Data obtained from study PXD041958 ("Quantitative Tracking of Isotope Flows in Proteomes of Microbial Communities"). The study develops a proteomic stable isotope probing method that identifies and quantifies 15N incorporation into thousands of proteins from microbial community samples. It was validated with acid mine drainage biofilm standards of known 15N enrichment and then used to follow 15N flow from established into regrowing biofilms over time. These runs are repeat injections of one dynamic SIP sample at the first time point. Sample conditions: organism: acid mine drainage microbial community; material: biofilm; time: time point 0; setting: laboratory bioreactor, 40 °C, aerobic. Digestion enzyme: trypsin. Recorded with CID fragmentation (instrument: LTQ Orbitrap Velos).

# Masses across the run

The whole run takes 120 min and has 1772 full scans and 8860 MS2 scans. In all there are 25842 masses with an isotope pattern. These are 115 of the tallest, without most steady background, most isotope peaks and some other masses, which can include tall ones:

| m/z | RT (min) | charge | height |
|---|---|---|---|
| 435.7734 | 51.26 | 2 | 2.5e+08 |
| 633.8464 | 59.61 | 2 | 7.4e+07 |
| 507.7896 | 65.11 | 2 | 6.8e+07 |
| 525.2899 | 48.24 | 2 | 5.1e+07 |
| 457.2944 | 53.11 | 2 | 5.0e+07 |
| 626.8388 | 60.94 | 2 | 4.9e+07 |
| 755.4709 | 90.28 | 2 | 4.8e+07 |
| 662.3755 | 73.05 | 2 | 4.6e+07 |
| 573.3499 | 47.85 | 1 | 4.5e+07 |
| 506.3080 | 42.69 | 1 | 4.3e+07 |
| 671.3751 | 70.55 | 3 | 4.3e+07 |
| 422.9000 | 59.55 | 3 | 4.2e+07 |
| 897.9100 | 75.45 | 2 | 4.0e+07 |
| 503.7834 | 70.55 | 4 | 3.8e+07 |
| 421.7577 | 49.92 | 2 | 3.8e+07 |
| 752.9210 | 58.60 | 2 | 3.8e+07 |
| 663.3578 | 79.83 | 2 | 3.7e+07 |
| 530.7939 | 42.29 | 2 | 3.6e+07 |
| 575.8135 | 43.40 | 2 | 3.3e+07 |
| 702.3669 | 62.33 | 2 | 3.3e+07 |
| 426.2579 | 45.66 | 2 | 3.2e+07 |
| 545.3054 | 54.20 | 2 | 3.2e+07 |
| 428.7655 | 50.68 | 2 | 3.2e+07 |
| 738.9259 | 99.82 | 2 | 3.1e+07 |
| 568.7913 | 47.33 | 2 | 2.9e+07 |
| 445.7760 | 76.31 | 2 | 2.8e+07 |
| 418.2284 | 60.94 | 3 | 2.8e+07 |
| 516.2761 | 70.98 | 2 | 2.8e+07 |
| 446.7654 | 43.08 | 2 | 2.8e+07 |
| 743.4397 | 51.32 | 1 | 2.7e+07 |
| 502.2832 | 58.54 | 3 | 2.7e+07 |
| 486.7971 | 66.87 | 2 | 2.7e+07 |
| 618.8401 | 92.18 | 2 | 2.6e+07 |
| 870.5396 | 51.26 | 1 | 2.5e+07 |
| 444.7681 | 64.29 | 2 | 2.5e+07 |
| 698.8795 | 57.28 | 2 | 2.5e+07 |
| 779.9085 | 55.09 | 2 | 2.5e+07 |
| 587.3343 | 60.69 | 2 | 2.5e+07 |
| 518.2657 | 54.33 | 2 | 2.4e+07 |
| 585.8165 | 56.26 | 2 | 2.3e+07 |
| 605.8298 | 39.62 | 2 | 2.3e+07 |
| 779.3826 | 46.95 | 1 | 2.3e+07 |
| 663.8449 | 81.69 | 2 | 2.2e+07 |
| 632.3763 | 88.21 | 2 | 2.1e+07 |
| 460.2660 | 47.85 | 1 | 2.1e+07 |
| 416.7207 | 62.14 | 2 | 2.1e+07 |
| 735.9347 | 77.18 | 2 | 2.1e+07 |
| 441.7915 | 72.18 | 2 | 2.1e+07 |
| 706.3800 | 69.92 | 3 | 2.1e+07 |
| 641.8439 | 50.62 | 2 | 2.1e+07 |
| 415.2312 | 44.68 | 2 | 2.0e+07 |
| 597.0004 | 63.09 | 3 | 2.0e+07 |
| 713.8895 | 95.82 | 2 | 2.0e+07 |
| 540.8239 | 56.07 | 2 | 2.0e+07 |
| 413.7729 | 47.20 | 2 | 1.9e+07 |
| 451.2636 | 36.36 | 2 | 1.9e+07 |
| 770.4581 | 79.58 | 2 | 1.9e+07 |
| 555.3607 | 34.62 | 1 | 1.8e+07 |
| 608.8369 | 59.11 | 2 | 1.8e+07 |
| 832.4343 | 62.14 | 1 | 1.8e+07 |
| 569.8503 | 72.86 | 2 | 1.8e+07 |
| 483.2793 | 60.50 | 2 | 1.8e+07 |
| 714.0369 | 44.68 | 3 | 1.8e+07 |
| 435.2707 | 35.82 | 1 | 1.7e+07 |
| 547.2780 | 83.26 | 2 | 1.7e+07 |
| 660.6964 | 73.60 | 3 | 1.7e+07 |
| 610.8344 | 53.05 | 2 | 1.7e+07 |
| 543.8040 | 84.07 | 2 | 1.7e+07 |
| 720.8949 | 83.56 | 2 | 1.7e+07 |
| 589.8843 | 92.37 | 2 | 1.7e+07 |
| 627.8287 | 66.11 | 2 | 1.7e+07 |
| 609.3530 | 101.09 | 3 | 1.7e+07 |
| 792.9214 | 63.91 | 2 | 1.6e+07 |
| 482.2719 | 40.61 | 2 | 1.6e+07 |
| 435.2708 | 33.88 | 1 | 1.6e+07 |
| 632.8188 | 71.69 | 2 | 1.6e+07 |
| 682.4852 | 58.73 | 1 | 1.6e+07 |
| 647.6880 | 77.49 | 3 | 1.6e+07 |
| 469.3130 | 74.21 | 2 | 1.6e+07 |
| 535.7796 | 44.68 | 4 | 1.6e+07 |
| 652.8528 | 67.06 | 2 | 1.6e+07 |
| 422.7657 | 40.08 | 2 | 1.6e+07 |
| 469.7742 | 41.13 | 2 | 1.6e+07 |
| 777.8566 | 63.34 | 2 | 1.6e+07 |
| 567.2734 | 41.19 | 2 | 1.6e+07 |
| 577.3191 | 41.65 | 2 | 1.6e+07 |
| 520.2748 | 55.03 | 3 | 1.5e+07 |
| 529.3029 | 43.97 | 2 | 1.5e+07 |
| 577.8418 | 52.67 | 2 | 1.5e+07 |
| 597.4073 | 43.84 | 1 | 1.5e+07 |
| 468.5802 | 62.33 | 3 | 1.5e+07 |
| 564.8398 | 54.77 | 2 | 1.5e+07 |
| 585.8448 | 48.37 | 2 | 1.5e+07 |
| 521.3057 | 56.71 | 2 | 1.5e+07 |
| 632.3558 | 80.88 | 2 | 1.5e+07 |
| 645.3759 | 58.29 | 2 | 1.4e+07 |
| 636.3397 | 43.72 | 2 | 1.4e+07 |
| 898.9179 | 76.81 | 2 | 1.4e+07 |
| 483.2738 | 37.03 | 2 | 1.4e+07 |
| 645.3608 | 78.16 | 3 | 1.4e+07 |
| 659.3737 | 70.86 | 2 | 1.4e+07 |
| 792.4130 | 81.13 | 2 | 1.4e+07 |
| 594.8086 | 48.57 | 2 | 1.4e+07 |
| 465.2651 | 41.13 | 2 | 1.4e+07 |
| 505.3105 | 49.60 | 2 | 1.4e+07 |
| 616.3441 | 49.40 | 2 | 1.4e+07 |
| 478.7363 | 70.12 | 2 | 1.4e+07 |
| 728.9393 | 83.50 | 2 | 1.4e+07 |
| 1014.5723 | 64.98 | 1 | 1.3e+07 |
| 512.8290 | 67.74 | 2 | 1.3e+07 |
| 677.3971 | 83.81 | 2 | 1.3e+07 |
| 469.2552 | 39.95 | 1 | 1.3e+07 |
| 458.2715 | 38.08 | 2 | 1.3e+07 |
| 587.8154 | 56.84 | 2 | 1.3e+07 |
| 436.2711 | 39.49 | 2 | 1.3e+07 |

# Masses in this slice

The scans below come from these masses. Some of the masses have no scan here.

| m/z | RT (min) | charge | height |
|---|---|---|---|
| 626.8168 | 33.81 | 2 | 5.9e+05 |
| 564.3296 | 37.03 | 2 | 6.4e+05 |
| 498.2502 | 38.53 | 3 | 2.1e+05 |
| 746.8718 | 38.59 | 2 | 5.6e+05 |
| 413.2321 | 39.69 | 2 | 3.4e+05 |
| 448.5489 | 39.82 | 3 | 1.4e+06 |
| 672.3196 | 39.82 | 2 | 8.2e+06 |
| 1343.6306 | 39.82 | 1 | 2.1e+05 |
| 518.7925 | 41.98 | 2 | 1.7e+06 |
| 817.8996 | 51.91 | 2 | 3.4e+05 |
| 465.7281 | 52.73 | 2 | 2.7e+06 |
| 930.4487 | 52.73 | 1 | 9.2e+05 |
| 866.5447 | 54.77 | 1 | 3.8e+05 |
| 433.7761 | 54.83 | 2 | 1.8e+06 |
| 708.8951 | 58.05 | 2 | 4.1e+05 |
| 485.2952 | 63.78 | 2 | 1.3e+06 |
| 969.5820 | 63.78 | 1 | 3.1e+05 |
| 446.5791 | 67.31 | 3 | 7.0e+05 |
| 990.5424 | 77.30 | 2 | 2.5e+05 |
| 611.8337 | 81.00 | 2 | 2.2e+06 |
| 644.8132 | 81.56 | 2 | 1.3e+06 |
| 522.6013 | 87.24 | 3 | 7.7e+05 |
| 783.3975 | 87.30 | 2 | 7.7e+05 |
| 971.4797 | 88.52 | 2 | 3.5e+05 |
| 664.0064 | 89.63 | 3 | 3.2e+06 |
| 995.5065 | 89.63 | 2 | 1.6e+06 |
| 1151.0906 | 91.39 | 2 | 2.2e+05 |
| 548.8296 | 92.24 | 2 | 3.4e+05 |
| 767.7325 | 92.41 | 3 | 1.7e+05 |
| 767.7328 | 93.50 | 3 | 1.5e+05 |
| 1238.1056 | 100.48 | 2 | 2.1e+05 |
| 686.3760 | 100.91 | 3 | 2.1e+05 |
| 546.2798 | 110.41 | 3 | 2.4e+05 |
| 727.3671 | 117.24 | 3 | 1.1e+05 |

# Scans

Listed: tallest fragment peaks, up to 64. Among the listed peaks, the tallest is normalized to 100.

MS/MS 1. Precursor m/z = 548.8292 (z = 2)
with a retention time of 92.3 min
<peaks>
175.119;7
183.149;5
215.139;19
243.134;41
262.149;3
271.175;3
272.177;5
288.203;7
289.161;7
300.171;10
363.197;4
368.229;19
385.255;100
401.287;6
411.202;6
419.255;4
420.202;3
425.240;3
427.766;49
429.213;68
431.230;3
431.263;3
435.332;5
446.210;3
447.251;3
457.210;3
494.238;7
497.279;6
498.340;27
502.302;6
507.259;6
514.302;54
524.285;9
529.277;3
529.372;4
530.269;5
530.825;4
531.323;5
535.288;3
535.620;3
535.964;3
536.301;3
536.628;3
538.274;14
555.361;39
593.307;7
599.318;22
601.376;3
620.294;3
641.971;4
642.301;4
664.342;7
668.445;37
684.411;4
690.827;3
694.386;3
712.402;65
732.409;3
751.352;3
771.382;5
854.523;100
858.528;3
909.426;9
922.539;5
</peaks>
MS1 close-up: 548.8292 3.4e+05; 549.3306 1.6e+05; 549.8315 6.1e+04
Shortlist:
  LEWLGLPIR, probability 0.99
Assignments: 175.119 is y1; 288.203 is y2; 385.255 is y3; 498.340 is y4; 555.361 is y5; 668.445 is y6; 854.523 is y7; 427.766 is y7²⁺; 243.134 is b2; 429.213 is b3; 599.318 is b5; 712.402 is b6; 922.539 is b8; 271.175 is y2-NH3; 368.229 is y3-NH3; 419.255 is y7-NH3²⁺; 411.202 is b3-H2O; 524.285 is b4-H2O; 694.386 is b6-H2O; 215.139 is a2; 684.411 is a6; 272.177 is internal WL-CO; 300.171 is internal WL

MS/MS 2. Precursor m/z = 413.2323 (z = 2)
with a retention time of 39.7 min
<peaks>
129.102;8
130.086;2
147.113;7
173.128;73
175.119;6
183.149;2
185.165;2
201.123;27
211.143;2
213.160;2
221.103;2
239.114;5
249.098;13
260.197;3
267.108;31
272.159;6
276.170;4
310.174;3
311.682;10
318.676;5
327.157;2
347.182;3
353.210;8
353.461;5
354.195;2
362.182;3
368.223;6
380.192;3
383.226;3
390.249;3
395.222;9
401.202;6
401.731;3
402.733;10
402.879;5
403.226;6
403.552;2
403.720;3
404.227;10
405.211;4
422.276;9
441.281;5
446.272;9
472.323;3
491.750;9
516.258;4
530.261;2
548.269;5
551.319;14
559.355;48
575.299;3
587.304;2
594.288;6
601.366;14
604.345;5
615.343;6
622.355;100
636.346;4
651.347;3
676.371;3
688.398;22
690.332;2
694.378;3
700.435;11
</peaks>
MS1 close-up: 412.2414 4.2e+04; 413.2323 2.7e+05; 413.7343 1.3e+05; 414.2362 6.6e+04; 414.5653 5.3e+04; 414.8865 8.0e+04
Shortlist:
  HQ[Deamidated]LSLAR, probability 0.95
Assignments: 175.119 is y1; 446.272 is y4; 559.355 is y5; 688.398 is y6; 267.108 is b2; 380.192 is b3; 651.347 is b6; 249.098 is b2-H2O; 362.182 is b3-H2O; 239.114 is a2; 404.227 is precursor-H2O²⁺; 272.159 is internal SLA

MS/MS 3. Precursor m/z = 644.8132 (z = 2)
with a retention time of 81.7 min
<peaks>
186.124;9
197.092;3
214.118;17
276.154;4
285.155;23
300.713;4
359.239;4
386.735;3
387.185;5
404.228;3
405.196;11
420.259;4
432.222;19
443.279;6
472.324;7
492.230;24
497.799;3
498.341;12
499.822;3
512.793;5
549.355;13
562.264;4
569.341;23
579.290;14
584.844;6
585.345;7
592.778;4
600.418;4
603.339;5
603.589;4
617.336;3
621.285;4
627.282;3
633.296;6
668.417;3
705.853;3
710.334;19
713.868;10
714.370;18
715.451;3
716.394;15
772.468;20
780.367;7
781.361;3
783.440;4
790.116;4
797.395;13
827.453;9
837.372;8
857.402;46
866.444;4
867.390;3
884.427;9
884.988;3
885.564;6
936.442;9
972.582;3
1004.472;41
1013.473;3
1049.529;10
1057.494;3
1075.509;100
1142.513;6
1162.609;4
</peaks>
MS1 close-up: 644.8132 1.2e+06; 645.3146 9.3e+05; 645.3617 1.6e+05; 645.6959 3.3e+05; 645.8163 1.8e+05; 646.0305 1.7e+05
Shortlist:
  NVAFFAFSEEK, probability 0.99
Assignments: 276.154 is y2; 405.196 is y3; 492.230 is y4; 710.334 is y6; 857.402 is y7; 1004.472 is y8; 1075.509 is y9; 214.118 is b2; 285.155 is b3; 432.222 is b4; 579.290 is b5; 797.395 is b7; 884.427 is b8; 1013.473 is b9; 1142.513 is b10; 387.185 is y3-H2O; 621.285 is y5-H2O; 1057.494 is y9-H2O; 197.092 is b2-NH3; 562.264 is b5-NH3; 633.296 is b6-NH3; 780.367 is b7-NH3; 186.124 is a2; 404.228 is a4

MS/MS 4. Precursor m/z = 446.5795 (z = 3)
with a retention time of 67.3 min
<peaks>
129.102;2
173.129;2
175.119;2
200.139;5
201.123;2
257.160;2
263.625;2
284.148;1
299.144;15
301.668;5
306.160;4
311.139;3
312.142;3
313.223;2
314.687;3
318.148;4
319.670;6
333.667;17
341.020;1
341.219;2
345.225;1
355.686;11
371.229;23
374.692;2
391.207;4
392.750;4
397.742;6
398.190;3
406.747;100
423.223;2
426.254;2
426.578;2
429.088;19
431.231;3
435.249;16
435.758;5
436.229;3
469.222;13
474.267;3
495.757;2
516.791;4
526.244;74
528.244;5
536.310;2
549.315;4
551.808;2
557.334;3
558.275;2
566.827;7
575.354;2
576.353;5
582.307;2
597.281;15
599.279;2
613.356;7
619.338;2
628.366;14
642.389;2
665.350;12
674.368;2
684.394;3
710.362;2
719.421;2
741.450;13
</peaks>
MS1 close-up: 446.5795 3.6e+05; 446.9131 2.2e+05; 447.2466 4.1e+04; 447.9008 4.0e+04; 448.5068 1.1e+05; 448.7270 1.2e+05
Shortlist:
  KVDTIALAGYMR, probability 0.99
Assignments: 175.119 is y1; 306.160 is y2; 469.222 is y3; 526.244 is y4; 263.625 is y4²⁺; 597.281 is y5; 299.144 is y5²⁺; 710.362 is y6; 355.686 is y6²⁺; 391.207 is y7²⁺; 557.334 is b5; 628.366 is b6; 314.687 is b6²⁺; 741.450 is b7; 371.229 is b7²⁺; 406.747 is b8²⁺; 516.791 is b10²⁺; 582.307 is b11²⁺; 397.742 is b8-H2O²⁺; 426.254 is b9-H2O²⁺

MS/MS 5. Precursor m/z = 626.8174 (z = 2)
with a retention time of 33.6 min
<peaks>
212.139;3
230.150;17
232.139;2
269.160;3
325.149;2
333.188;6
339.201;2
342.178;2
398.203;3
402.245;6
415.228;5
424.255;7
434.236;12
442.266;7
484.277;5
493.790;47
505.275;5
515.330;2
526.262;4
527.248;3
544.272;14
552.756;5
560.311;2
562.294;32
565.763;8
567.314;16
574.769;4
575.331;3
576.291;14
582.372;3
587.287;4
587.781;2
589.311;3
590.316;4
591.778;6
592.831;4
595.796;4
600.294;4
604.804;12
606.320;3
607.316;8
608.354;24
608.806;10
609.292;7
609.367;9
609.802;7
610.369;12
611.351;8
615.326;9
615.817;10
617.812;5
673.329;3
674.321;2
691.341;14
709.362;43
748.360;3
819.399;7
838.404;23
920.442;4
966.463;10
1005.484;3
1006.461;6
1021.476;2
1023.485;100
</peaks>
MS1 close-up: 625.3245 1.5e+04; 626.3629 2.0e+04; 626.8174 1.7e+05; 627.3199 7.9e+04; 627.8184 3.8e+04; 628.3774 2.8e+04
Shortlist:
  TKGQEFGATTGR, probability 0.99
Assignments: 232.139 is y2; 333.188 is y3; 434.236 is y4; 505.275 is y5; 562.294 is y6; 709.362 is y7; 838.404 is y8; 966.463 is y9; 1023.485 is y10; 576.291 is y11²⁺; 230.150 is b2; 415.228 is b4; 544.272 is b5; 691.341 is b6; 748.360 is b7; 819.399 is b8; 920.442 is b9; 1006.461 is y10-NH3; 212.139 is b2-H2O; 269.160 is b3-H2O; 398.203 is b4-NH3; 526.262 is b5-H2O; 527.248 is b5-NH3; 673.329 is b6-H2O; 617.812 is precursor-H2O²⁺

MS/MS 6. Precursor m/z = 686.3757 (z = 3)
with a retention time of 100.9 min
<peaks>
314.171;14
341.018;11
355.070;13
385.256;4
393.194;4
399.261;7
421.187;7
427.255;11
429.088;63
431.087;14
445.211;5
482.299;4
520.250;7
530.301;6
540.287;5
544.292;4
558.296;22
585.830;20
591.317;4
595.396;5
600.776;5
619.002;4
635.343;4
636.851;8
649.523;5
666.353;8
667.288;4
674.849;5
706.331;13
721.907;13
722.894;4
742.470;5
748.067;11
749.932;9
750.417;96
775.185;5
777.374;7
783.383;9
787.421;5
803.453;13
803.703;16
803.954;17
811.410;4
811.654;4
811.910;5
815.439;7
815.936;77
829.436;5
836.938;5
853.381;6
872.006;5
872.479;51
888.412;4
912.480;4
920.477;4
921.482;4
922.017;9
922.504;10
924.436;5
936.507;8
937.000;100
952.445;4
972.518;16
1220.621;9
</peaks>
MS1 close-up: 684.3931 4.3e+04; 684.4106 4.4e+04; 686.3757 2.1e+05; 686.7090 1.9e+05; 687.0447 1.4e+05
Shortlist:
  LAEIMGAVMAQ[Deamidated]VISEPIRK, probability 0.75
Assignments: 636.851 is y11²⁺; 721.907 is y13²⁺; 750.417 is y14²⁺; 815.936 is y15²⁺; 872.479 is y16²⁺; 937.000 is y17²⁺; 972.518 is y18²⁺; 314.171 is b3; 427.255 is b4; 558.296 is b5; 540.287 is b5-H2O; 399.261 is a4; 530.301 is a5; 445.211 is internal AEIM

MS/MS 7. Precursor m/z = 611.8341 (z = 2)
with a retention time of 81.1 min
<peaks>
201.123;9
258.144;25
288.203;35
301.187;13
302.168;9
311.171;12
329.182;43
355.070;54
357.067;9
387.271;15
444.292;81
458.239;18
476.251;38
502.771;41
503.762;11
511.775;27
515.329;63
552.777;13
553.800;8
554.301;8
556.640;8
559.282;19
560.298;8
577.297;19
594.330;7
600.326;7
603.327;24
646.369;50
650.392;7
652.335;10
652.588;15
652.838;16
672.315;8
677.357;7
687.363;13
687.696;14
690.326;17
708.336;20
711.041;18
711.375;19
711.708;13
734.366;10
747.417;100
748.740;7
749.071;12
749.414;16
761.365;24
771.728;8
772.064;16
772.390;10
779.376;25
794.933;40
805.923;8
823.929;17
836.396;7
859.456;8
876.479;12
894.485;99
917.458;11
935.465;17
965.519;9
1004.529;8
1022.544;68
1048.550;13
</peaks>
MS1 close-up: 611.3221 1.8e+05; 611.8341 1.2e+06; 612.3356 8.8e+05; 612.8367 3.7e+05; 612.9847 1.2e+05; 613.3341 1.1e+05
Shortlist:
  SLGAFTMAGVIR, probability 0.99
Assignments: 288.203 is y2; 387.271 is y3; 444.292 is y4; 515.329 is y5; 646.369 is y6; 747.417 is y7; 894.485 is y8; 965.519 is y9; 1022.544 is y10; 511.775 is y10²⁺; 201.123 is b2; 258.144 is b3; 329.182 is b4; 476.251 is b5; 577.297 is b6; 708.336 is b7; 779.376 is b8; 836.396 is b9; 935.465 is b10; 1048.550 is b11; 876.479 is y8-H2O; 1004.529 is y10-H2O; 502.771 is y10-H2O²⁺; 311.171 is b4-H2O; 458.239 is b5-H2O; 559.282 is b6-H2O; 690.326 is b7-H2O; 761.365 is b8-H2O; 917.458 is b10-H2O; 301.187 is a4

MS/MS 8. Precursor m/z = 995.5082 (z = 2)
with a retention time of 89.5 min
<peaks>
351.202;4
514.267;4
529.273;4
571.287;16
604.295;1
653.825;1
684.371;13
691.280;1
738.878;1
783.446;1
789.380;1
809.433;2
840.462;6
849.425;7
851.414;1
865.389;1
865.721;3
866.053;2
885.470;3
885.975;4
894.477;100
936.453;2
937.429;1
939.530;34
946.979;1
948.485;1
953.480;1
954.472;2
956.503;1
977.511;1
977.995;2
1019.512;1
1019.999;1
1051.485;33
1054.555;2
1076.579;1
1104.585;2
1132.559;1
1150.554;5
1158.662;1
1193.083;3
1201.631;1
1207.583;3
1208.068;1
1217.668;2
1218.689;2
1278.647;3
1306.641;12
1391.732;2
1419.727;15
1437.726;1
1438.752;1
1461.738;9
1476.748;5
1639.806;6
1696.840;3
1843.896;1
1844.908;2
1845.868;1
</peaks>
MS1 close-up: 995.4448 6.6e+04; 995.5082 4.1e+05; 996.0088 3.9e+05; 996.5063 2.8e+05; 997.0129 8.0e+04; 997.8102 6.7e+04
Shortlist:
  SDGIRPYFDVGVIGYGFK, probability 0.99
Assignments: 351.202 is y3; 514.267 is y4; 571.287 is y5; 684.371 is y6; 783.446 is y7; 840.462 is y8; 939.530 is y9; 1054.555 is y10; 1201.631 is y11; 1461.738 is y13; 809.433 is y14²⁺; 894.477 is y16²⁺; 529.273 is b5; 936.453 is b8; 1051.485 is b9; 1150.554 is b10; 1207.583 is b11; 604.295 is b11²⁺; 1306.641 is b12; 653.825 is b12²⁺; 1419.727 is b13; 1476.748 is b14; 738.878 is b14²⁺; 1639.806 is b15; 1696.840 is b16; 1843.896 is b17; 885.470 is y16-H2O²⁺; 1278.647 is a12; 1391.732 is a13; 885.975 is y16-H2O²⁺ 13C; 1844.908 is b17 13C

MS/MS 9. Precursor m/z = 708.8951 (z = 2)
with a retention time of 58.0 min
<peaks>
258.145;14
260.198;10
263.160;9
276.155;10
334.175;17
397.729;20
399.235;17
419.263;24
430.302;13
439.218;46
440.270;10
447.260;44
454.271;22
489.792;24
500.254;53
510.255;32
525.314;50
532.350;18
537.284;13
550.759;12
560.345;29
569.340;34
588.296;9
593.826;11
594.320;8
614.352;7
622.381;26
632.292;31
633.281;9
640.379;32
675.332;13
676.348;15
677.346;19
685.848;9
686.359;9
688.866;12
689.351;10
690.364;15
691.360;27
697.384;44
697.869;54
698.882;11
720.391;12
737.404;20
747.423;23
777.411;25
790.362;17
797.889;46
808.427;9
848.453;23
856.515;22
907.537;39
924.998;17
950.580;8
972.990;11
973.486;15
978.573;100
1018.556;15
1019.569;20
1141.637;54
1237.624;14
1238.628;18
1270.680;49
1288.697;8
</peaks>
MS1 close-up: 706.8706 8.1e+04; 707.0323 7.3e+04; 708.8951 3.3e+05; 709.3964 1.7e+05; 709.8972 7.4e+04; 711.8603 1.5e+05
Shortlist:
  RIEAVAGPLAYQ[Deamidated]K, probability 0.99
Assignments: 276.155 is y2; 439.218 is y3; 510.255 is y4; 720.391 is y6; 777.411 is y7; 848.453 is y8; 1018.556 is y10; 399.235 is b3; 569.340 is b5; 640.379 is b6; 397.729 is b8²⁺; 907.537 is b9; 454.271 is b9²⁺; 978.573 is b10; 489.792 is b10²⁺; 1141.637 is b11; 1270.680 is b12; 258.145 is y2-H2O; 950.580 is a10

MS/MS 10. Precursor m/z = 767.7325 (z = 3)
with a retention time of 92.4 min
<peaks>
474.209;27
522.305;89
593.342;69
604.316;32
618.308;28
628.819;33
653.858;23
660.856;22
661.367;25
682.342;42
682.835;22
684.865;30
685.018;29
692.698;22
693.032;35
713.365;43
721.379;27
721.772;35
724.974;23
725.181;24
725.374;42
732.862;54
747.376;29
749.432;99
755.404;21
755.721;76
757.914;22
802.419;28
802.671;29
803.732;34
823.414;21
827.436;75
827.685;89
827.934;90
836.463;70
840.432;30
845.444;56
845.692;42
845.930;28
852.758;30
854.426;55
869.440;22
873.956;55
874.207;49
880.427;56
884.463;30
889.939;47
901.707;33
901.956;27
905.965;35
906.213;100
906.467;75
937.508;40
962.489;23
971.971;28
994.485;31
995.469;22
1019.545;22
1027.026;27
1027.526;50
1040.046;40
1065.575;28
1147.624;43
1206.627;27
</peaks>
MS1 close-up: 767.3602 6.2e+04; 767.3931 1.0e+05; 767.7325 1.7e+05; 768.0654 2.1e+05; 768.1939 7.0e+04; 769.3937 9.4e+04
Shortlist:
  LFDKMDMIGLAQTSGVAYIAR selected as M+1, probability 0.90
Assignments: 522.305 is y4; 593.342 is y5; 749.432 is y7; 836.463 is y8; 937.508 is y9; 1065.575 is y10; 653.858 is y13²⁺; 994.485 is b8; 618.308 is b11²⁺; 682.342 is b12²⁺; 732.862 is b13²⁺; 854.426 is b16²⁺; 889.939 is b17²⁺; 962.489 is b18-H2O²⁺

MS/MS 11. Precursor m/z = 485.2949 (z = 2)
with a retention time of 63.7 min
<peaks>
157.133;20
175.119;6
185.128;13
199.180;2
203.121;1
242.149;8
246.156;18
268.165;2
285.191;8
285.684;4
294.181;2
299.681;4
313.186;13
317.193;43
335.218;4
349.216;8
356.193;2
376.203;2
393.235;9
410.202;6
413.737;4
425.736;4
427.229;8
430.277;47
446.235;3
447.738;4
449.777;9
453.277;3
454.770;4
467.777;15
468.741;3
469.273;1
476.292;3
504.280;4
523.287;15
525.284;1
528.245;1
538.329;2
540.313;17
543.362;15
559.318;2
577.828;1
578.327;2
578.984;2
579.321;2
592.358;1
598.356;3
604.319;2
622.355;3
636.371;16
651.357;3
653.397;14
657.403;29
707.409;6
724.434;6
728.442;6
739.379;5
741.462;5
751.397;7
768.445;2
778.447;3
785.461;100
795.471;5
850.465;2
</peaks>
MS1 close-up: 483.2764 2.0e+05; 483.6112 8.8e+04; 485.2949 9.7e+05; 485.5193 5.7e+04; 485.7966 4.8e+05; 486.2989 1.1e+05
Shortlist:
  ALGANLLAAR, probability 0.99
Assignments: 175.119 is y1; 246.156 is y2; 317.193 is y3; 430.277 is y4; 543.362 is y5; 657.403 is y6; 728.442 is y7; 785.461 is y8; 393.235 is y8²⁺; 449.777 is y9²⁺; 185.128 is b2; 242.149 is b3; 313.186 is b4; 427.229 is b5; 540.313 is b6; 653.397 is b7; 724.434 is b8; 795.471 is b9; 410.202 is b5-NH3; 523.287 is b6-NH3; 636.371 is b7-NH3; 707.409 is b8-NH3; 778.447 is b9-NH3; 157.133 is a2; 285.191 is a4; 476.292 is precursor-H2O²⁺; 356.193 is internal LGAN

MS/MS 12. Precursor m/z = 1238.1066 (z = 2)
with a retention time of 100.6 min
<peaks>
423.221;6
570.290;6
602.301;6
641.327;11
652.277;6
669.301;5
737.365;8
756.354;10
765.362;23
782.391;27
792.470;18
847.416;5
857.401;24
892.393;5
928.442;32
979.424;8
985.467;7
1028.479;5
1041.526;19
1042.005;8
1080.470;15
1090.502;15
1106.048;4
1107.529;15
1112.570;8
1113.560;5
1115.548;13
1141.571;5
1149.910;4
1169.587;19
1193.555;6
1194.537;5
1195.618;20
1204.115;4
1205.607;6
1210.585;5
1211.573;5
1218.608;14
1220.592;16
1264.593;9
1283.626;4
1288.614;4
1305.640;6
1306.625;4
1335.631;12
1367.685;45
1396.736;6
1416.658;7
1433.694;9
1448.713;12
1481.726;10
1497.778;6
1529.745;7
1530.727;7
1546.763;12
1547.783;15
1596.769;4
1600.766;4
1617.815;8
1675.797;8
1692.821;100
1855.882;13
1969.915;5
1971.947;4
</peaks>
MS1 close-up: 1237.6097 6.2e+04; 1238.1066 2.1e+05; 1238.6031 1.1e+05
Shortlist: unknown

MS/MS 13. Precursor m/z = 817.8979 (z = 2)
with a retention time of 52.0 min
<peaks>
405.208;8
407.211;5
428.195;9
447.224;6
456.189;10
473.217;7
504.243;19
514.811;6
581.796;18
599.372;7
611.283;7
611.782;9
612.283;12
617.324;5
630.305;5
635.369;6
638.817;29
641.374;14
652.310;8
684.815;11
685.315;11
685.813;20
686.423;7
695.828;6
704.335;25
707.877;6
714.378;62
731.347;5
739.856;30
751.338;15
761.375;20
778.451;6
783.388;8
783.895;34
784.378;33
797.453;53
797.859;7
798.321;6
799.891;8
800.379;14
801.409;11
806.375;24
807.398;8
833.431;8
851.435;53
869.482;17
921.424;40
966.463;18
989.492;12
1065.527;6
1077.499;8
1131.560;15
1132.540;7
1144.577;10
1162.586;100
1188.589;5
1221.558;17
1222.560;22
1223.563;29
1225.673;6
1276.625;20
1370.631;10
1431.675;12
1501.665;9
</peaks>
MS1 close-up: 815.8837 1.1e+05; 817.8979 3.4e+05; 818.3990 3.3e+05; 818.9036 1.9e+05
Shortlist:
  GVAMNPVDHPLGGGEGK, probability 0.99
Assignments: 447.224 is y5; 504.243 is y6; 617.324 is y7; 714.378 is y8; 851.435 is y9; 966.463 is y10; 1065.527 is y11; 1162.586 is y12; 581.796 is y12²⁺; 1276.625 is y13; 638.817 is y13²⁺; 704.335 is y14²⁺; 739.856 is y15²⁺; 473.217 is b5; 921.424 is b9; 1131.560 is b11; 1188.589 is b12; 1431.675 is b15; 833.431 is y9-H2O; 1144.577 is y12-H2O; 630.305 is y13-NH3²⁺; 695.828 is y14-NH3²⁺; 731.347 is y15-NH3²⁺; 456.189 is b5-NH3; 652.310 is b7-NH3

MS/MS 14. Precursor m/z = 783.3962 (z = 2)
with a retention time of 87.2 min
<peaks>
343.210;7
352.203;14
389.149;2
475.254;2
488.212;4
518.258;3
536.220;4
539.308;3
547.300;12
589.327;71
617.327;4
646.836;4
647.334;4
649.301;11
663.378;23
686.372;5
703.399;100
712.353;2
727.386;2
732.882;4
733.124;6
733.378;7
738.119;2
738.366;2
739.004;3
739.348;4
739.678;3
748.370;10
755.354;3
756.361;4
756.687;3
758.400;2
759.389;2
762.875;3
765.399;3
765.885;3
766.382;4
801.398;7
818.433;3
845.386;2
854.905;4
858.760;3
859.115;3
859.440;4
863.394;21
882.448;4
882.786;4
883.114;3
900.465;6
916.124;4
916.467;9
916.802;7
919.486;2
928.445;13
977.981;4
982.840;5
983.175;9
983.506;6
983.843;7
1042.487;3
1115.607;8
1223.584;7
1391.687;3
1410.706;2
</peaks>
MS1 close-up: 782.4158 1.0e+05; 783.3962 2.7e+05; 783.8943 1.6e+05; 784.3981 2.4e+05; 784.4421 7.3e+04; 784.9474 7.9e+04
Shortlist:
  AAMDFLVDFGRPAR, probability 0.99
Assignments: 343.210 is y3; 703.399 is y6; 818.433 is y7; 589.327 is y10²⁺; 646.836 is y11²⁺; 712.353 is y12²⁺; 389.149 is b4; 536.220 is b5; 649.301 is b6; 748.370 is b7; 863.394 is b8; 1223.584 is b11; 1391.687 is b13; 539.308 is y5-NH3; 686.372 is y6-NH3; 801.398 is y7-NH3; 900.465 is y8-NH3; 845.386 is b8-H2O; 475.254 is internal DFLV; 647.334 is y11²⁺ 13C

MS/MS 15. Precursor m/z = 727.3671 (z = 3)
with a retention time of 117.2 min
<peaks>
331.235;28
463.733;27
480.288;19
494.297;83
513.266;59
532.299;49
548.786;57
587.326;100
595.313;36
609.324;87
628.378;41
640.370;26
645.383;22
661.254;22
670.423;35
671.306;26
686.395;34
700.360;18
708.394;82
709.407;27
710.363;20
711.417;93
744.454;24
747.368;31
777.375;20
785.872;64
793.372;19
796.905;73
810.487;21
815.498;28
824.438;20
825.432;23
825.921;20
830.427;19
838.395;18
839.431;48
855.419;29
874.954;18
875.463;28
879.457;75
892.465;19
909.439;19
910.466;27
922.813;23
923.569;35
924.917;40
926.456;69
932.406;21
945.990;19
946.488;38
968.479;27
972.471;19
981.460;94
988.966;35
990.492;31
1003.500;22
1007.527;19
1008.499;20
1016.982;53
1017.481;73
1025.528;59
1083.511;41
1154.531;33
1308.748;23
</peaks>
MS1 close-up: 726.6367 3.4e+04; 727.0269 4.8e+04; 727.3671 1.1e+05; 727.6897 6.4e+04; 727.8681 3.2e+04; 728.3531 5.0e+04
Shortlist:
  EAQENVALAVADQ[Deamidated]MVDYLAK selected as M+1, probability 0.75
  EAQENVALAVADQMVDYLAK selected as M+2, probability 0.15
Assignments for the first candidate: 331.235 is y3; 494.297 is y4; 609.324 is y5; 708.394 is y6; 839.431 is y7; 968.479 is y8; 1083.511 is y9; 1154.531 is y10; 671.306 is b6; 855.419 is b8; 926.456 is b9; 1025.528 is b10; 710.363 is y13-H2O²⁺; 838.395 is b8-NH3; 909.439 is b9-NH3; 1007.527 is b10-H2O; 1008.499 is b10-NH3

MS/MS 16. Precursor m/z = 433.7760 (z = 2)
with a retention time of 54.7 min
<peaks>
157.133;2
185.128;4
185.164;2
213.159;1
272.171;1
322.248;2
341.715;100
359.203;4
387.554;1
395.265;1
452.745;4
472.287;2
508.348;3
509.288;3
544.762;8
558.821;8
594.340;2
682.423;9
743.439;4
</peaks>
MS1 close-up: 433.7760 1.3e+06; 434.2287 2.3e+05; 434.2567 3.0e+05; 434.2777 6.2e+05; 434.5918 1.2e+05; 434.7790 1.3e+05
Shortlist:
  IAPLISPR, probability 0.98
Assignments: 272.171 is y2; 359.203 is y3; 472.287 is y4; 682.423 is y6; 341.715 is y6²⁺; 185.128 is b2; 395.265 is b4; 508.348 is b5; 157.133 is a2

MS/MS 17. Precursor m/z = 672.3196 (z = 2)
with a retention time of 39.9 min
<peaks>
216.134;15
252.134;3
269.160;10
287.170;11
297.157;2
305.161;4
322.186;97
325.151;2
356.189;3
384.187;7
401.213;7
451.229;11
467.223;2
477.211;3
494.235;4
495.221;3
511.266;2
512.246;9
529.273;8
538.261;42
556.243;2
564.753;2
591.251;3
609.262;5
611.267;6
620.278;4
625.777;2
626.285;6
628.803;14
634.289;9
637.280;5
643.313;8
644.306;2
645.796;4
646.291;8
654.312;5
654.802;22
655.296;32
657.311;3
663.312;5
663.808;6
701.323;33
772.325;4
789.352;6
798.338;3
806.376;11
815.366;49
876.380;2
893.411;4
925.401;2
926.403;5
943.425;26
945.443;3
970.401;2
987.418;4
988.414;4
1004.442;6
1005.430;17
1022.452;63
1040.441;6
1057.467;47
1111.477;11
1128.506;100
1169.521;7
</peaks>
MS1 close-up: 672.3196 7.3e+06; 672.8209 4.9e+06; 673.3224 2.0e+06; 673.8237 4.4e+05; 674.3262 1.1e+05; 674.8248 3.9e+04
Shortlist:
  SKANQNYSEFR, probability 0.99
Assignments: 322.186 is y2; 451.229 is y3; 538.261 is y4; 701.323 is y5; 815.366 is y6; 943.425 is y7; 1057.467 is y8; 1128.506 is y9; 564.753 is y9²⁺; 628.803 is y10²⁺; 216.134 is b2; 287.170 is b3; 401.213 is b4; 529.273 is b5; 643.313 is b6; 806.376 is b7; 893.411 is b8; 1022.452 is b9; 1169.521 is b10; 305.161 is y2-NH3; 798.338 is y6-NH3; 926.403 is y7-NH3; 1040.441 is y8-NH3; 1111.477 is y9-NH3; 556.243 is y9-NH3²⁺; 269.160 is b3-H2O; 384.187 is b4-NH3; 511.266 is b5-H2O; 512.246 is b5-NH3; 626.285 is b6-NH3; 789.352 is b7-NH3; 876.380 is b8-NH3; 1004.442 is b9-H2O; 1005.430 is b9-NH3; 663.312 is precursor-H2O²⁺; 663.808 is precursor-NH3²⁺

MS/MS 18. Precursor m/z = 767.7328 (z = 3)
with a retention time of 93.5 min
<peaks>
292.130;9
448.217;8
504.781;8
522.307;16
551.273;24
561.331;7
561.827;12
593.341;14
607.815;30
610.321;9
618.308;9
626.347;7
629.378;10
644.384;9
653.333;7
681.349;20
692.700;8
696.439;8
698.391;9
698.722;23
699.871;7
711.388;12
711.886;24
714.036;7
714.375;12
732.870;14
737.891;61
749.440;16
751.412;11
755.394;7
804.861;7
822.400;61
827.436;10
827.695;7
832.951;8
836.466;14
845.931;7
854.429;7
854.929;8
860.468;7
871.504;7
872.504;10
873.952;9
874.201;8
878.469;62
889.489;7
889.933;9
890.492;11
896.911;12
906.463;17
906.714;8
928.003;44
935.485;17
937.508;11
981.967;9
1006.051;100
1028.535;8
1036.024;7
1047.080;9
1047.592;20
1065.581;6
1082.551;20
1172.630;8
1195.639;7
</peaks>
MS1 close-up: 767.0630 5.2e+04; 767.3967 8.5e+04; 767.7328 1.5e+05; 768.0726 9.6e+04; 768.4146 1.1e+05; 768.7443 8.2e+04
Shortlist:
  LFDKMDMIGLAQTSGVAYIAR selected as M+1, probability 0.80
Assignments: 522.307 is y4; 593.341 is y5; 749.440 is y7; 836.466 is y8; 937.508 is y9; 1065.581 is y10; 618.308 is b11²⁺; 732.870 is b13²⁺; 854.429 is b16²⁺; 889.933 is b17²⁺; 854.929 is b16²⁺ 13C

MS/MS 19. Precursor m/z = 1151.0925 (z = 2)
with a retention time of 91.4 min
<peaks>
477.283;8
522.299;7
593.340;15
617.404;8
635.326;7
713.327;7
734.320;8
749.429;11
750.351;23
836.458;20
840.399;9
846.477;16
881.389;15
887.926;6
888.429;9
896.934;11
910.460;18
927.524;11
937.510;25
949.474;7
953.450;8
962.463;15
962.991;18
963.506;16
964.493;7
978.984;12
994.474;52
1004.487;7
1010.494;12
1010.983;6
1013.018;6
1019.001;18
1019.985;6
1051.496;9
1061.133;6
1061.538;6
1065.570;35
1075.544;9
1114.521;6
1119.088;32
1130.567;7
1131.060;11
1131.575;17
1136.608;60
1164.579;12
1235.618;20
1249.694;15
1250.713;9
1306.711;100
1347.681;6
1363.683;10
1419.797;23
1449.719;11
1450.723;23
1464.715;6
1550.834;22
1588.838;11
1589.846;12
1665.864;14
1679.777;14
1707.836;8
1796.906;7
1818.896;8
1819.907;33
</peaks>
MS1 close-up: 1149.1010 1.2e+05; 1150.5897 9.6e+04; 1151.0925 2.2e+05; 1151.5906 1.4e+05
Shortlist:
  LFDKMDMIGLAQTSGVAYIAR selected as M+1, probability 0.99
Assignments: 522.299 is y4; 593.340 is y5; 749.429 is y7; 836.458 is y8; 937.510 is y9; 1065.570 is y10; 1136.608 is y11; 1249.694 is y12; 1306.711 is y13; 1419.797 is y14; 1550.834 is y15; 1665.864 is y16; 1796.906 is y17; 635.326 is b5; 750.351 is b6; 881.389 is b7; 994.474 is b8; 1051.496 is b9; 1164.579 is b10; 1235.618 is b11; 1363.683 is b12; 1464.715 is b13; 1707.836 is b16; 962.463 is b18-H2O²⁺

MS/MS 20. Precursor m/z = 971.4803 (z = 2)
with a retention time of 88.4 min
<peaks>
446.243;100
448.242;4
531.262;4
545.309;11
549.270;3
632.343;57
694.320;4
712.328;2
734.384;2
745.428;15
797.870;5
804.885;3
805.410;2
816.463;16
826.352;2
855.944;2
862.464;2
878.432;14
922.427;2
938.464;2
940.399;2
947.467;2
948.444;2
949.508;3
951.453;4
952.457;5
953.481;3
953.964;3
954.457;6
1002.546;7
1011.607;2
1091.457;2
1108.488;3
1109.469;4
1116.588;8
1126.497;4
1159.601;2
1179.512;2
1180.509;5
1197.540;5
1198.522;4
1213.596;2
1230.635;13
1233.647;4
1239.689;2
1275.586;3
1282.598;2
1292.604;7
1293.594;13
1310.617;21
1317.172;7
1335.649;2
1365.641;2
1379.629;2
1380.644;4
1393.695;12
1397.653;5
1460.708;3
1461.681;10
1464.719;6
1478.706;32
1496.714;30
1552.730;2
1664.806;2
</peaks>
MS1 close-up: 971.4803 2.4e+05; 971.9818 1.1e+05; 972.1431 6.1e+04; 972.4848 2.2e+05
Shortlist:
  VSFGSAYNNWAISVPAMK, probability 0.99
Assignments: 446.243 is y4; 545.309 is y5; 632.343 is y6; 745.428 is y7; 816.463 is y8; 1002.546 is y9; 1116.588 is y10; 1230.635 is y11; 1393.695 is y12; 1464.719 is y13; 878.432 is y16²⁺; 549.270 is b6; 712.328 is b7; 1126.497 is b10; 1197.540 is b11; 1310.617 is b12; 1397.653 is b13; 1496.714 is b14; 1664.806 is b16; 1213.596 is y11-NH3; 531.262 is b6-H2O; 694.320 is b7-H2O; 1108.488 is b10-H2O; 1109.469 is b10-NH3; 1179.512 is b11-H2O; 1180.509 is b11-NH3; 1292.604 is b12-H2O; 1293.594 is b12-NH3; 1379.629 is b13-H2O; 1478.706 is b14-H2O; 1380.644 is b13-H2O 13C

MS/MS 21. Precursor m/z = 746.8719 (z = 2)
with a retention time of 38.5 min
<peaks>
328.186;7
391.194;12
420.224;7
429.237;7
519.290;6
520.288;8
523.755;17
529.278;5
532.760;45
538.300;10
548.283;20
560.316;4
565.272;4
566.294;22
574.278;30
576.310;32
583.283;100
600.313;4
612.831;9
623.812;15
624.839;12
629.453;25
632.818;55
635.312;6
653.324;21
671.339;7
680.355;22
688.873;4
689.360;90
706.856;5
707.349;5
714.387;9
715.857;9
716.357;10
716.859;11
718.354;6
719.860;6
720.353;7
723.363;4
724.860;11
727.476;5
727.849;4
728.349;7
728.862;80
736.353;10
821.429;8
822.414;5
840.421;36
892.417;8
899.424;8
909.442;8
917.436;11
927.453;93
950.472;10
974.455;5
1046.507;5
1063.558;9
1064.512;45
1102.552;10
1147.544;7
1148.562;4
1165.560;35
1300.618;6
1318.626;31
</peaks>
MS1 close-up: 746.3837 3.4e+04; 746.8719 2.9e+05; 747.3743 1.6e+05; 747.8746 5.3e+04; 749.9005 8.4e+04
Shortlist:
  DLVTHSTYGKTDR, probability 0.99
Assignments: 391.194 is y3; 519.290 is y4; 576.310 is y5; 840.421 is y7; 927.453 is y8; 1064.512 is y9; 532.760 is y9²⁺; 1165.560 is y10; 583.283 is y10²⁺; 632.818 is y11²⁺; 689.360 is y12²⁺; 328.186 is b3; 429.237 is b4; 566.294 is b5; 653.324 is b6; 917.436 is b8; 974.455 is b9; 1102.552 is b10; 1318.626 is b12; 822.414 is y7-H2O; 909.442 is y8-H2O; 1046.507 is y9-H2O; 523.755 is y9-H2O²⁺; 1147.544 is y10-H2O; 574.278 is y10-H2O²⁺; 623.812 is y11-H2O²⁺; 680.355 is y12-H2O²⁺; 548.283 is b5-H2O; 635.312 is b6-H2O; 899.424 is b8-H2O; 1300.618 is b12-H2O; 538.300 is a5

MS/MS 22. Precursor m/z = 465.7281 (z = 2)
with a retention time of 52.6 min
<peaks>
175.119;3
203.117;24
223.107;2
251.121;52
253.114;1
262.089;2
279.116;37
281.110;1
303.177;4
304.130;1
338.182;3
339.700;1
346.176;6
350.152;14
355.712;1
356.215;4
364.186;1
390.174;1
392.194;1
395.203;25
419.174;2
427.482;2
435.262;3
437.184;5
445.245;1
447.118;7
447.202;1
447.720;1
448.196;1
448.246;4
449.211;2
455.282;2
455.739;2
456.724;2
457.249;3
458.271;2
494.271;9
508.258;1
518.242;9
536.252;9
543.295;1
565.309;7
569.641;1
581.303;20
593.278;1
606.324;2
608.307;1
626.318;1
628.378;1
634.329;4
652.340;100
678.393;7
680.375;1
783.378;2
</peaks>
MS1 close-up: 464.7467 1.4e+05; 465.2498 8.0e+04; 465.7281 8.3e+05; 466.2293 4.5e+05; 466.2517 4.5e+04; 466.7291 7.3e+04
Shortlist:
  FMASVGYR, probability 0.99
Assignments: 175.119 is y1; 338.182 is y2; 395.203 is y3; 494.271 is y4; 581.303 is y5; 652.340 is y6; 783.378 is y7; 392.194 is y7²⁺; 279.116 is b2; 350.152 is b3; 437.184 is b4; 536.252 is b5; 593.278 is b6; 634.329 is y6-H2O; 419.174 is b4-H2O; 518.242 is b5-H2O; 251.121 is a2; 508.258 is a5; 456.724 is precursor-H2O²⁺

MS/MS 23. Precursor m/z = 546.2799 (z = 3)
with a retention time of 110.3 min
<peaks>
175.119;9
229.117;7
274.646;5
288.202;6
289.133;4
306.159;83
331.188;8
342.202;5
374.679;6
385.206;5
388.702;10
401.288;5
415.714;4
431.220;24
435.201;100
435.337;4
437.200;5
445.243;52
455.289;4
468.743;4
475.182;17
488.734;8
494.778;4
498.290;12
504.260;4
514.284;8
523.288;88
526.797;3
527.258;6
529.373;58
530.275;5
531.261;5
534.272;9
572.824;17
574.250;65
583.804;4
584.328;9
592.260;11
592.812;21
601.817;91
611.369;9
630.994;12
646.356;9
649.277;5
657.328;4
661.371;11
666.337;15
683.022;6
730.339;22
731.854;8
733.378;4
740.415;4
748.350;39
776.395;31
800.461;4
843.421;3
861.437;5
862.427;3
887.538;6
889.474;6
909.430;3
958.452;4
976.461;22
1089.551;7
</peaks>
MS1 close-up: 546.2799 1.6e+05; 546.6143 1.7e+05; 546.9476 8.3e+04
Shortlist:
  ESEFVGVIDLLEMR, probability 0.99
Assignments: 175.119 is y1; 306.159 is y2; 435.201 is y3; 274.646 is y4²⁺; 661.371 is y5; 331.188 is y5²⁺; 776.395 is y6; 388.702 is y6²⁺; 889.474 is y7; 445.243 is y7²⁺; 494.778 is y8²⁺; 523.288 is y9²⁺; 572.824 is y10²⁺; 646.356 is y11²⁺; 592.260 is b5; 649.277 is b6; 748.350 is b7; 861.437 is b8; 976.461 is b9; 1089.551 is b10; 289.133 is y2-NH3; 530.275 is y4-H2O; 531.261 is y4-NH3; 514.284 is y9-H2O²⁺; 475.182 is b4-H2O; 574.250 is b5-H2O; 730.339 is b7-H2O; 843.421 is b8-H2O; 958.452 is b9-H2O; 229.117 is internal ID; 342.202 is internal IDL; 385.206 is internal GVID; 455.289 is internal IDLL

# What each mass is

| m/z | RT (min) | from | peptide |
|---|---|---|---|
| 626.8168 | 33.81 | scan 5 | TKGQEFGATTGR |
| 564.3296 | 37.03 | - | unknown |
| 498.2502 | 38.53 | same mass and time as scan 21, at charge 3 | DLVTHSTYGKTDR |
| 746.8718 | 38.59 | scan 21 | DLVTHSTYGKTDR |
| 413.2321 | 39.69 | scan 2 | HQ[Deamidated]LSLAR |
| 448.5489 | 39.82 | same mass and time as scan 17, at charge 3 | SKANQNYSEFR |
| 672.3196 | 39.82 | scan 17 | SKANQNYSEFR |
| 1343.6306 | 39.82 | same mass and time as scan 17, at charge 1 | SKANQNYSEFR |
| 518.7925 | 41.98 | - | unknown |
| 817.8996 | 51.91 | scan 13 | GVAMNPVDHPLGGGEGK |
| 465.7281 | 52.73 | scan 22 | FMASVGYR |
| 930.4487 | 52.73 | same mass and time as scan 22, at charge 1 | FMASVGYR |
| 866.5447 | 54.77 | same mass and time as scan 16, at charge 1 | IAPLISPR |
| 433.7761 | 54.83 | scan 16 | IAPLISPR |
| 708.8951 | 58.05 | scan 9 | RIEAVAGPLAYQ[Deamidated]K |
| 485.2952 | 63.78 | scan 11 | ALGANLLAAR |
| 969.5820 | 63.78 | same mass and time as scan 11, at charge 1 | ALGANLLAAR |
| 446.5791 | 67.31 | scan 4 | KVDTIALAGYMR |
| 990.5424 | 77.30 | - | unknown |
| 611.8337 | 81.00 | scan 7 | SLGAFTMAGVIR |
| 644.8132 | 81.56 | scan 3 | NVAFFAFSEEK |
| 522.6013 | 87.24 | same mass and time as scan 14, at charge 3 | AAMDFLVDFGRPAR |
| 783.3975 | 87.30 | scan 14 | AAMDFLVDFGRPAR |
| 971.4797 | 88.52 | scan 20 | VSFGSAYNNWAISVPAMK |
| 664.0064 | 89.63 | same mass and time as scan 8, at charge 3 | SDGIRPYFDVGVIGYGFK |
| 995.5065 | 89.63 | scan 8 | SDGIRPYFDVGVIGYGFK |
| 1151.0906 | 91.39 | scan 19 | LFDKMDMIGLAQTSGVAYIAR selected as M+1 |
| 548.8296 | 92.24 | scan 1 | LEWLGLPIR |
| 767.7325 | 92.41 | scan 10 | LFDKMDMIGLAQTSGVAYIAR selected as M+1 |
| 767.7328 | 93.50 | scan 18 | LFDKMDMIGLAQTSGVAYIAR selected as M+1 (uncertain) |
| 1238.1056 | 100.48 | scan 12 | unknown |
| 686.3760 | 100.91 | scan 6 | LAEIMGAVMAQ[Deamidated]VISEPIRK (uncertain) |
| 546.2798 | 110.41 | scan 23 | ESEFVGVIDLLEMR |
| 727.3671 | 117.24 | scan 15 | EAQENVALAVADQ[Deamidated]MVDYLAK selected as M+1 (uncertain) |